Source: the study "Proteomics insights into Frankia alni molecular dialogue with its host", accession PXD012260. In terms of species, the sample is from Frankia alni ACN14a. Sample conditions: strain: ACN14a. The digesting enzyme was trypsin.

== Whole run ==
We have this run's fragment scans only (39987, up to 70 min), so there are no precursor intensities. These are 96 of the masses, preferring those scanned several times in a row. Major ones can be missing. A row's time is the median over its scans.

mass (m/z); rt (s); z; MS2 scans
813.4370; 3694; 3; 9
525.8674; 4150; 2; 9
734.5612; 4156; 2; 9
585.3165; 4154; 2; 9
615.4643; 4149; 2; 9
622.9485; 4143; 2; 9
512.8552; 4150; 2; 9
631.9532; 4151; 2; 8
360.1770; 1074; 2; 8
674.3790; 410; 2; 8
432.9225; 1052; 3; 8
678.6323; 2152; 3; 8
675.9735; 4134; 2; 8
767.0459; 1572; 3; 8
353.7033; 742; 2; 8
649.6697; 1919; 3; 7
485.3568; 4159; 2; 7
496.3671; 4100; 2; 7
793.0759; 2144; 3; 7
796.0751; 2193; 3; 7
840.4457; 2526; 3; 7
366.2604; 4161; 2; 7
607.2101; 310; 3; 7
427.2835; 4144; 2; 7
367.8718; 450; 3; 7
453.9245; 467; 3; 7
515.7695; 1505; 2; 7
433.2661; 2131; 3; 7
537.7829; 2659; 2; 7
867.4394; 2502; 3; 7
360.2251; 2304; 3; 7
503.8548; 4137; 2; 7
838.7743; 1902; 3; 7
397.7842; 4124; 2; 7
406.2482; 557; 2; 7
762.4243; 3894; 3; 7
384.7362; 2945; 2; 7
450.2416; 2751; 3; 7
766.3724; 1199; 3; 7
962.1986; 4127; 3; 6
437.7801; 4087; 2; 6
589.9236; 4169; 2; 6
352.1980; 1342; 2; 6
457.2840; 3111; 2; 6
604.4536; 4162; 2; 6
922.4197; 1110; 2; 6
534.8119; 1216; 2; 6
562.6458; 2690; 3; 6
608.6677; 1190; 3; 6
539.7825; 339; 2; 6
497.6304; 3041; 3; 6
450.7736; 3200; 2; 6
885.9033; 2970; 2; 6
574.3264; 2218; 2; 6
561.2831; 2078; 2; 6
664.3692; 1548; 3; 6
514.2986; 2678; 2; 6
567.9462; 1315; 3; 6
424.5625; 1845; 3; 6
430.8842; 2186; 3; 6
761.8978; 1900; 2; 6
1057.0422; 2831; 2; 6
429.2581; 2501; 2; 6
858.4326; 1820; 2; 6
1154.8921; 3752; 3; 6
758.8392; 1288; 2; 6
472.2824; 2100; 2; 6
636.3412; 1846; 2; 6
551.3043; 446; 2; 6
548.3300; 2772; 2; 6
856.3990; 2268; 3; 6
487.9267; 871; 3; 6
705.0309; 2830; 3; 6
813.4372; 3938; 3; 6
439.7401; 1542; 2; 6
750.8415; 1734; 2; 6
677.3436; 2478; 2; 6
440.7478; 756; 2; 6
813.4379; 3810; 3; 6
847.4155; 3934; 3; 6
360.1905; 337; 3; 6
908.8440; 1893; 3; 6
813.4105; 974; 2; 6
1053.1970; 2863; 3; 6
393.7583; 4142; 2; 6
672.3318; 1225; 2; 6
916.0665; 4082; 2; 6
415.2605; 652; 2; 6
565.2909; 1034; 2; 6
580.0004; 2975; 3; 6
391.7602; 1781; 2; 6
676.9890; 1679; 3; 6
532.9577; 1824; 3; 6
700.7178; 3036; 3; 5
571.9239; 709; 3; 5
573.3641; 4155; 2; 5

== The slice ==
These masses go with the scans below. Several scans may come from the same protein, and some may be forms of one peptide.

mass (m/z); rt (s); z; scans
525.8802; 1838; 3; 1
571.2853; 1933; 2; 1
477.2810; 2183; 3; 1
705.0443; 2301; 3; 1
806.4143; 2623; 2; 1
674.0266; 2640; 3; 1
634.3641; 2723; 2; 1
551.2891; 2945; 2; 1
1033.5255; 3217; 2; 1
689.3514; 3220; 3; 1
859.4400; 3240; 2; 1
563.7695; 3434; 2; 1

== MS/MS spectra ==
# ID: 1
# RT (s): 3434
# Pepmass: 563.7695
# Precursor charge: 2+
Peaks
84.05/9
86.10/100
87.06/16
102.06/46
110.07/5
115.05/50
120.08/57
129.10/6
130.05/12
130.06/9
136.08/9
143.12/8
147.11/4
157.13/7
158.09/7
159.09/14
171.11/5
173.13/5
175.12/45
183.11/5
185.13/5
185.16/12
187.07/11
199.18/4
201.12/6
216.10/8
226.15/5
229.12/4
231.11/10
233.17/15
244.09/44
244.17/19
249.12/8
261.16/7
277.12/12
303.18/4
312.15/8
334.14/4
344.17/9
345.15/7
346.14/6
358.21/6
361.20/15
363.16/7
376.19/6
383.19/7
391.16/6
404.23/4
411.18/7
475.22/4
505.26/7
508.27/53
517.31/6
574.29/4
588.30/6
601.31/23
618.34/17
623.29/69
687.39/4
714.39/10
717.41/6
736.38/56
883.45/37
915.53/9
Best match: GGEFLDFWR, 99%
Peak labels:
  86.10 immonium L/I
  623.29 y4
  120.08 immonium F
  736.38 y5
  508.27 y3
  115.05 b2
  102.06 immonium E
  175.12 y1
  244.09 b3
  883.45 y6
  87.06 a2
  233.17 int(FL-CO)
  361.20 y2
  159.09 immonium W
  277.12 int(EF)
  187.07 int(GE)
  344.17 y2-NH3
  84.05 immonium E-H2O
  312.15 y4^2
  216.10 a3
  249.12 int(EF-CO)
  261.16 int(FL)
  158.09 y1-NH3
  363.16 a4
  201.12 int(LD-CO)
  391.16 b4
  376.19 int(FLD)
  229.12 int(LD)
  334.14 int(GEF)
Probable co-eluting peptide: IPFTEVTSVIGWNPK [z=3] - y1 147.11, y2 244.17, b3 358.21, b5 588.30, y5 601.31, y6 714.39

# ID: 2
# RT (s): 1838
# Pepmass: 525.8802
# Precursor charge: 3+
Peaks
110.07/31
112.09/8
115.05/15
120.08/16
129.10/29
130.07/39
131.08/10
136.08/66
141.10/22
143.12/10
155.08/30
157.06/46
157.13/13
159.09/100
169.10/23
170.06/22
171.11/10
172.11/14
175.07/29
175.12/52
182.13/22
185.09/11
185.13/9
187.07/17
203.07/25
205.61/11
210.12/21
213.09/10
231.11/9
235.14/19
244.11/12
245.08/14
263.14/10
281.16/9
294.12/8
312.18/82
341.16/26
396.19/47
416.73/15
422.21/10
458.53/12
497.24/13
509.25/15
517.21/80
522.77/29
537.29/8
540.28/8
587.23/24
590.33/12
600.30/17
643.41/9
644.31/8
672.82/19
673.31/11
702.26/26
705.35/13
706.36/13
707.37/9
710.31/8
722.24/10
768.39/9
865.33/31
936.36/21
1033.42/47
Best match: SDPGWPAYDC[Carbamidomethyl]DHR, 99%
Peak labels:
  159.09 immonium W
  312.18 y2
  517.21 y8^2
  136.08 immonium Y
  175.12 y1
  1033.42 y8
  110.07 immonium H
  865.33 y6
  155.08 int(PG)
  175.07 a2
  341.16 int(PGW)
  702.26 y5
  203.07 b2
  587.23 y4
  169.10 int(PA)
  141.10 int(PA-CO)
  936.36 y7
  509.25 int(PGWPA)
  244.11 int(GW)
  458.53 y11^3
  185.09 int(DP-CO)
  213.09 int(DP)
  722.24 int(PAYDC[Carbamidomethyl]D)
  294.12 y4^2
  112.09 immonium R-NH3

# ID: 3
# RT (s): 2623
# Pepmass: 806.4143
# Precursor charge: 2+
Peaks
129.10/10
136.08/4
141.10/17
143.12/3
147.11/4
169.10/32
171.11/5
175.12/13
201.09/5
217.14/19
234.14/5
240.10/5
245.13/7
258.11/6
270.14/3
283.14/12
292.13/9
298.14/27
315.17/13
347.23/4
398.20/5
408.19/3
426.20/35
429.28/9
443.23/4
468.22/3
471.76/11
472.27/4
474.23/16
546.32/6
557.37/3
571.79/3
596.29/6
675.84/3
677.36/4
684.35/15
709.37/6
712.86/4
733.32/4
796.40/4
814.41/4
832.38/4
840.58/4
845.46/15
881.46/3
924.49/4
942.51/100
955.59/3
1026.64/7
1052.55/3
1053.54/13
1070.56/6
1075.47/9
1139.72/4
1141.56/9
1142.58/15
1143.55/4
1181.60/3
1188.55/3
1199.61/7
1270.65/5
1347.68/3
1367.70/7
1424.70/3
Best match: MLPAEQPPAMAQLSK, 99%
Peak labels:
  942.51 y9
  426.20 int(PAEQ)
  169.10 int(PA)
  298.14 int(PAE)
  217.14 a2
  141.10 int(PA-CO)
  845.46 y8
  684.35 y13^2
  1053.54 y10-NH3
  471.76 y9^2
  129.10 y1-H2O
  245.13 b2
  1367.70 y13
  1199.61 y11
  546.32 y5
  1070.56 y10
  258.11 int(EQ)
  596.29 int(PPAMAQ)
  201.09 int(AE)
  240.10 int(EQ-H2O)
  234.14 y2
  1270.65 y12
  347.23 y3
  677.36 y6
  147.11 y1
  924.49 y9-H2O
  675.84 y13-NH3^2
  468.22 int(PPAMA)
  1052.55 y10-H2O
  1181.60 y11-H2O

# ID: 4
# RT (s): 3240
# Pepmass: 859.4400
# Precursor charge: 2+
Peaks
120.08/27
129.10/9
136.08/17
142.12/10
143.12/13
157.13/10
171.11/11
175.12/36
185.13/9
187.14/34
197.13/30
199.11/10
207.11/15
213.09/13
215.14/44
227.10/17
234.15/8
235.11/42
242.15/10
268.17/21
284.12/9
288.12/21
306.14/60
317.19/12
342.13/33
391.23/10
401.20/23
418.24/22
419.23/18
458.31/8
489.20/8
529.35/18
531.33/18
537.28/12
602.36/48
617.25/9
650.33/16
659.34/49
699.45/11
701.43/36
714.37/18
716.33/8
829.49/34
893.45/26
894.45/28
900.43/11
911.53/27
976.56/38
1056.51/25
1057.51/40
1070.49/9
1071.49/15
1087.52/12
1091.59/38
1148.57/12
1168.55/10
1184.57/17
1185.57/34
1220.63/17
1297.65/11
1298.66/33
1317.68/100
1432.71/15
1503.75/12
Best match: LTADPEDFQVALTAAR, 99%
Peak labels:
  1317.68 y12
  659.34 y12^2
  602.36 y6
  215.14 b2
  976.56 y9
  1091.59 y10
  701.43 y7
  175.12 y1
  829.49 y8
  187.14 a2
  342.13 int(DPE)
  197.13 b2-H2O
  120.08 immonium F
  401.20 b4
  418.24 y4
  268.17 b3-H2O
  288.12 int(TAD)
  531.33 y5
  227.10 int(PE)
  1220.63 y11
  1432.71 y13
  213.09 int(DP)
  143.12 int(VA-CO)
  1503.75 y14
  317.19 y3
  171.11 int(VA)
  157.13 int(AL-CO)
  199.11 int(PE-CO)
  284.12 int(ADP)
  185.13 int(AL)
  716.33 int(PEDFQV)
  489.20 int(PEDF)

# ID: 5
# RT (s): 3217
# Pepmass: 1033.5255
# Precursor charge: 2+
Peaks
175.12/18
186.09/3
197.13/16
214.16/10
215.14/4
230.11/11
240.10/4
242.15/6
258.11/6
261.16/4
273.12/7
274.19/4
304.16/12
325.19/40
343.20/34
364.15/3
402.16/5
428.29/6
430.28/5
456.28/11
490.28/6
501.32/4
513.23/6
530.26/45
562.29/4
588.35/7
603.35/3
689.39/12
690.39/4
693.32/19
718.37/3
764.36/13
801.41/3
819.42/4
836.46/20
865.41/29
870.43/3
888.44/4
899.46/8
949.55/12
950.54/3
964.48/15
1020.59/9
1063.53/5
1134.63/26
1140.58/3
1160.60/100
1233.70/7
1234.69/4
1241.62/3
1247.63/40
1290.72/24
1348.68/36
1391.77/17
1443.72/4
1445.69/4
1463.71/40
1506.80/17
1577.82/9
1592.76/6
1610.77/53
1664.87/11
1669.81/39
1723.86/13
Best match: LTQIFDTSPVVTAYPEER, 99%
Peak labels:
  1160.60 y10
  1610.77 y14
  530.26 y4
  1247.63 y11
  325.19 b3-H2O
  1463.71 y13
  1348.68 y12
  343.20 b3
  865.41 y7
  693.32 y5
  175.12 y1
  197.13 b2-H2O
  964.48 y8
  764.36 y6
  1723.86 y15
  304.16 y2
  456.28 b4
  230.11 int(TQ)
  214.16 int(QI-CO)
  428.29 a4
  242.15 int(QI)
  513.23 y4-NH3
  1592.76 y14-H2O
  1063.53 y9
  215.14 b2
  1445.69 y13-H2O
  819.42 b7
  888.44 b8-H2O
  261.16 int(IF)
  801.41 b7-H2O
  364.15 int(FDT)
  603.35 b5

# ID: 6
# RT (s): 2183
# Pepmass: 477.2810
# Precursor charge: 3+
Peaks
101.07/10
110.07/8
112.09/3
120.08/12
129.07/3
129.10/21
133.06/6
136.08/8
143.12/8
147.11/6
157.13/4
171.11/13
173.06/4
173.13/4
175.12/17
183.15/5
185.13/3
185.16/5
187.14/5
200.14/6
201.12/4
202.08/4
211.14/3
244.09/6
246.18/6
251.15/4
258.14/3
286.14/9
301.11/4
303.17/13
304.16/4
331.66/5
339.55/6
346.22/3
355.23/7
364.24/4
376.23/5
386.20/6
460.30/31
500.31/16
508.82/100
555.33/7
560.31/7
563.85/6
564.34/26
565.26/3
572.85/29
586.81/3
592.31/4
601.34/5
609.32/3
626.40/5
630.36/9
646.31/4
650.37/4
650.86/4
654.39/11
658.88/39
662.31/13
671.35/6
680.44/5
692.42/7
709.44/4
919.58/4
Best match: LGDQPPLPARLPR, 99%
Peak labels:
  508.82 y9^2
  658.88 y12^2
  460.30 y8^2
  572.85 y10^2
  564.34 y10-NH3^2
  175.12 y1
  500.31 y9-NH3^2
  171.11 b2
  101.07 immonium Q
  630.36 y11^2
  286.14 b3
  143.12 a2
  355.23 y6^2
  692.42 y6-NH3
  244.09 int(DQ)
  183.15 int(PL-CO)
  301.11 int(GDQ)
  650.37 y12-NH3^2
  173.06 int(GD)
  919.58 y8
  709.44 y6
  112.09 immonium R-NH3
  258.14 a3
  211.14 int(PL)
Probable co-eluting peptide: RLDGIVIPSESSR [z=3] - b5 555.33, y5 565.26, b6 654.39, y6 662.31

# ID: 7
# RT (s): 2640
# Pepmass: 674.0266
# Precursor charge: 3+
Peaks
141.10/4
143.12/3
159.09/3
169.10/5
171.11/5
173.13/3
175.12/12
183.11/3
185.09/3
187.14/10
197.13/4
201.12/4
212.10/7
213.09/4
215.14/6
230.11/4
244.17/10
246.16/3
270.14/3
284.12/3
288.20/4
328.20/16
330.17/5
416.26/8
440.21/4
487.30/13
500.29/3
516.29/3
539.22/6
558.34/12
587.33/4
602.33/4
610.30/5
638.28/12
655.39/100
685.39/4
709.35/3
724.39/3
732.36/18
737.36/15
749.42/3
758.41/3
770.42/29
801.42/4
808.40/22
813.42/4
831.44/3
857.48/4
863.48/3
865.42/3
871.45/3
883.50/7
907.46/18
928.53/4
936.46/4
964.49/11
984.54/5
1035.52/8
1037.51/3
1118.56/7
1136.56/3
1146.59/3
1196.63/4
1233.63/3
Best match: ADGSAHVVAVGATLDPAAGIAR as its M+1 isotope, 99%
Peak labels:
  655.39 y7
  770.42 y8
  808.40 b9
  907.46 b10
  328.20 y7^2
  737.36 b8
  487.30 y5
  558.34 y6
  638.28 b7
  175.12 y1
  964.49 b11
  187.14 int(TL-CO)
  1035.52 b12
  416.26 y4
  212.10 int(GAT-H2O)
  1118.56 b13-H2O
  883.50 y9
  215.14 int(TL)
  539.22 b6
  984.54 y10
  330.17 int(TLD)
  610.30 a7
  169.10 int(PA)
  171.11 int(VA)
  197.13 int(TL-H2O)
  213.09 int(DP)
  230.11 int(GAT)
  141.10 int(PA-CO)
  246.16 y2
  185.09 int(DP-CO)
  143.12 int(VA-CO)
  284.12 int(DPA)

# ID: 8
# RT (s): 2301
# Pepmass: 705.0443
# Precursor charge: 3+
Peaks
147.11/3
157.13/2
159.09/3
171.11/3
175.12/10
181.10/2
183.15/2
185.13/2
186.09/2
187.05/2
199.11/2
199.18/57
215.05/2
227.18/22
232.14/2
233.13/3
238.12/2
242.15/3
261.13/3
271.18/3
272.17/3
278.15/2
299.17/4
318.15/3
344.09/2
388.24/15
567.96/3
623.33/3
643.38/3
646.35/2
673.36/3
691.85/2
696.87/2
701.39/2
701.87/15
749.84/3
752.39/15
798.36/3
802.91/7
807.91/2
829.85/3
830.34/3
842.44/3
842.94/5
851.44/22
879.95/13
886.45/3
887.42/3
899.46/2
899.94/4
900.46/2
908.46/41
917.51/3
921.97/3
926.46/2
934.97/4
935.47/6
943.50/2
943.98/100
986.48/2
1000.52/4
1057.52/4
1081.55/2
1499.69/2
Best match: LIAGGPTTGTAVAVC[Carbamidomethyl]QIDGRR, 99%
Peak labels:
  943.98 y19^2
  199.18 a2
  908.46 y18^2
  227.18 b2
  851.44 y16^2
  701.87 y13^2
  752.39 y14^2
  388.24 y3
  879.95 y17^2
  175.12 y1
  802.91 y15^2
  935.47 y19-NH3^2
  842.94 y16-H2O^2 M+1
  934.97 y19-H2O^2
  1000.52 y20^2
  299.17 int(IAGG)
  1057.52 y9-NH3
  899.94 y18-NH3^2
  171.11 int(AV)
  887.42 y7-NH3
  842.44 y16-H2O^2
  242.15 int(QI)
  986.48 y8-NH3
  899.46 y18-H2O^2
  199.11 int(PT)
  185.13 int(IA)
  157.13 int(IA-CO)
  181.10 int(PT-H2O)
  186.09 int(AGG)

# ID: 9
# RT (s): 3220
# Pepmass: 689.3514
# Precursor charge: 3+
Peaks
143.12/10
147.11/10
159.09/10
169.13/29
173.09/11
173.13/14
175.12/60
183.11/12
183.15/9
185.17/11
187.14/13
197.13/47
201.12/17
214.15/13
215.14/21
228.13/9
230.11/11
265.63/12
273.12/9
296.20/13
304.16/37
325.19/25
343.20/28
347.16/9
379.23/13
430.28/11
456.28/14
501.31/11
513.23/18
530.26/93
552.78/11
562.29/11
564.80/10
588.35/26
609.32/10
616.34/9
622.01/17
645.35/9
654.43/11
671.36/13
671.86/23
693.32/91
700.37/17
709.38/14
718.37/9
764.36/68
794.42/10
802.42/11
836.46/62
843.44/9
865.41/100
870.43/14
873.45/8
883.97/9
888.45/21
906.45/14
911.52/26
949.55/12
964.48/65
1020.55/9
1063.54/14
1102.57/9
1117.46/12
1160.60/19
The same neutral mass as scan 5, at another charge and at about the same time. Recurring here: scan 5's y2, y4, y5, y6, y7, y8, y9 and y10.
Best match: LTQIFDTSPVVTAYPEER, 99%
Peak labels:
  865.41 y7
  530.26 y4
  693.32 y5
  764.36 y6
  964.48 y8
  175.12 y1
  197.13 b2-H2O
  304.16 y2
  343.20 b3
  325.19 b3-H2O
  215.14 b2
  888.45 b8-H2O
  1160.60 y10
  513.23 y4-NH3
  201.12 int(VT)
  700.37 b6-H2O
  906.45 b8
  173.13 int(VT-CO)
  1063.54 y9
  456.28 b4
  296.20 int(PVV)
  187.14 a2
  183.11 int(VT-H2O)
  265.63 y4^2
  173.09 int(TA)
  230.11 int(TQ)
  1102.57 b10
  718.37 b6
  347.16 y5^2

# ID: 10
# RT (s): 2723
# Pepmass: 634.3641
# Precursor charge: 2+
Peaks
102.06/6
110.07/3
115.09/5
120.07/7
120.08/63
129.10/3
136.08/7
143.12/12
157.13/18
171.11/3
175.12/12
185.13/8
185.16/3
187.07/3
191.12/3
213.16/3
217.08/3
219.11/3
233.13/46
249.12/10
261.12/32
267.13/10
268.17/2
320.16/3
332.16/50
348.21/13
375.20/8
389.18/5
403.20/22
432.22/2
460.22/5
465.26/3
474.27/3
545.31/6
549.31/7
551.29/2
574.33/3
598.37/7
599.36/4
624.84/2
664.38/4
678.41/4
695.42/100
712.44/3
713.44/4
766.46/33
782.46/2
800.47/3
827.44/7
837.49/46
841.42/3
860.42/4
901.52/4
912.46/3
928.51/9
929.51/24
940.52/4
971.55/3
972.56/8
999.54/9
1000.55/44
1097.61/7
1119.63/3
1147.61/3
Best match: GIPYAAPPVGGLR, 99%
Peak labels:
  695.42 y7
  332.16 int(PYA)
  837.49 y9
  1000.55 y10
  766.46 y8
  403.20 int(PYAA)
  348.21 y7^2
  143.12 a2
  175.12 y1
  1097.61 y11
  136.08 immonium Y
  598.37 y6
  549.31 y11^2
  171.11 b2
  268.17 b3

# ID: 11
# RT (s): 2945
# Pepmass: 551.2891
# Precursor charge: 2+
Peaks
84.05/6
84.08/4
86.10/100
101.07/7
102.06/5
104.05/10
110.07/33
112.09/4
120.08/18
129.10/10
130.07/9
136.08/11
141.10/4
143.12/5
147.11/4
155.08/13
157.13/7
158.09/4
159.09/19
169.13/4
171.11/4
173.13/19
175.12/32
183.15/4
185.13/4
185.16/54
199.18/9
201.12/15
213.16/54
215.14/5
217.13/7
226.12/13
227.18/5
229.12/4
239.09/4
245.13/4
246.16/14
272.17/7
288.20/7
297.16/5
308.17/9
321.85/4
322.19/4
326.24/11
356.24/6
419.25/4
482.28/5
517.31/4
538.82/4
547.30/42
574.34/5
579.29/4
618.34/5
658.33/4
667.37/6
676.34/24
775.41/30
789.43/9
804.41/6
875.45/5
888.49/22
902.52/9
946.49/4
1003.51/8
Best match: PGAAWC[Carbamidomethyl]GLLR as its M+1 isotope, 99%
Peak labels:
  86.10 immonium L/I
  175.12 y1
  159.09 immonium W
  226.12 b3
  155.08 b2
  1003.51 y9
  288.20 y2
  804.41 y6
  297.16 b4
  875.45 y7
  618.34 y5
  112.09 immonium R-NH3
  158.09 y1-NH3
  946.49 y8

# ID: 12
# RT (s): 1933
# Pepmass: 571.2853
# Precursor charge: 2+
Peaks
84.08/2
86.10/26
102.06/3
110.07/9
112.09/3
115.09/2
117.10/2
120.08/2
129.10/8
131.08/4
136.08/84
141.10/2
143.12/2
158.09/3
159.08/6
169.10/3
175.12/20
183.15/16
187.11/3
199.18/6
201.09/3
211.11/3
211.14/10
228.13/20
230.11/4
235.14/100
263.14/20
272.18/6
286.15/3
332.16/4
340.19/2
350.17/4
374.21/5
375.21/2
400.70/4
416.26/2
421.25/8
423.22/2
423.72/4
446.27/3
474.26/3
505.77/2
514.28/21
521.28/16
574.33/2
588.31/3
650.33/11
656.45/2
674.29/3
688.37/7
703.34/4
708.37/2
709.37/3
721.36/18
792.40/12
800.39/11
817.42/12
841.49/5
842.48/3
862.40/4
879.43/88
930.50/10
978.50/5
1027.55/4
Best match: YVSAAEFAQR, 99%
Peak labels:
  235.14 a2
  879.43 y8
  136.08 immonium Y
  175.12 y1
  263.14 b2
  721.36 y6
  521.28 y4
  792.40 y7
  650.33 y5
  159.08 int(SA)
  978.50 y9
  374.21 y3
  350.17 b3
  332.16 b3-H2O
  131.08 int(SA-CO)
  862.40 y8-NH3
  230.11 int(SAA)
  201.09 int(AE)
  286.15 y2-NH3
  112.09 immonium R-NH3
  169.10 int(VS-H2O)
  102.06 immonium E
  187.11 int(VS)
  158.09 y1-NH3
  120.08 immonium F

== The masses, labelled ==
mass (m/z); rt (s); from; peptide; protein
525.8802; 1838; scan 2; SDPGWPAYDC[Carbamidomethyl]DHR; Carboxylic ester hydrolase (Q0RT70)
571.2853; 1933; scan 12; YVSAAEFAQR; Uncharacterized protein (Q0RMB3)
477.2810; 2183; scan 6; LGDQPPLPARLPR; Uncharacterized protein (Q0RMB3)
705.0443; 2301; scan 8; LIAGGPTTGTAVAVC[Carbamidomethyl]QIDGRR; Pyridoxamine 5'-phosphate oxidase N-terminal domain-containing protein (Q0RPB2)
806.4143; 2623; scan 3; MLPAEQPPAMAQLSK; Uncharacterized protein (Q0RMB3)
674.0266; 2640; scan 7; ADGSAHVVAVGATLDPAAGIAR as its M+1 isotope; Pyridoxamine 5'-phosphate oxidase N-terminal domain-containing protein (Q0RPB2)
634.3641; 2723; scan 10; GIPYAAPPVGGLR; Carboxylic ester hydrolase (Q0RT70)
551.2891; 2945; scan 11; PGAAWC[Carbamidomethyl]GLLR as its M+1 isotope; Uncharacterized protein (Q0RMB3)
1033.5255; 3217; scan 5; LTQIFDTSPVVTAYPEER; Carboxylic ester hydrolase (Q0RT70)
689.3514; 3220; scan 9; LTQIFDTSPVVTAYPEER; Carboxylic ester hydrolase (Q0RT70)
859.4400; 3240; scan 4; LTADPEDFQVALTAAR; Uncharacterized protein (Q0RMB3)
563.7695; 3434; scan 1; GGEFLDFWR; Pyridoxamine 5'-phosphate oxidase N-terminal domain-containing protein (Q0RPB2)

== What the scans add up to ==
- Scans 1, 7 and 8: 3 peptides of Pyridoxamine 5'-phosphate oxidase N-terminal domain-containing protein (FRAAL1971, Q0RPB2). These scans cover residues 15-23, 35-56 and 68-88 of its 139 residues.
- Scans 2, 5, 9 and 10: 3 peptides of Carboxylic ester hydrolase (FRAAL0556, Q0RT70). These scans cover residues 119-131 and 553-583 of its 601 residues.
- Scans 3, 4, 6, 11 and 12: 5 peptides of Uncharacterized protein (FRAAL2692, Q0RMB3). These scans cover residues 2-11, 66-78, 227-241 and 255-280 of its 321 residues.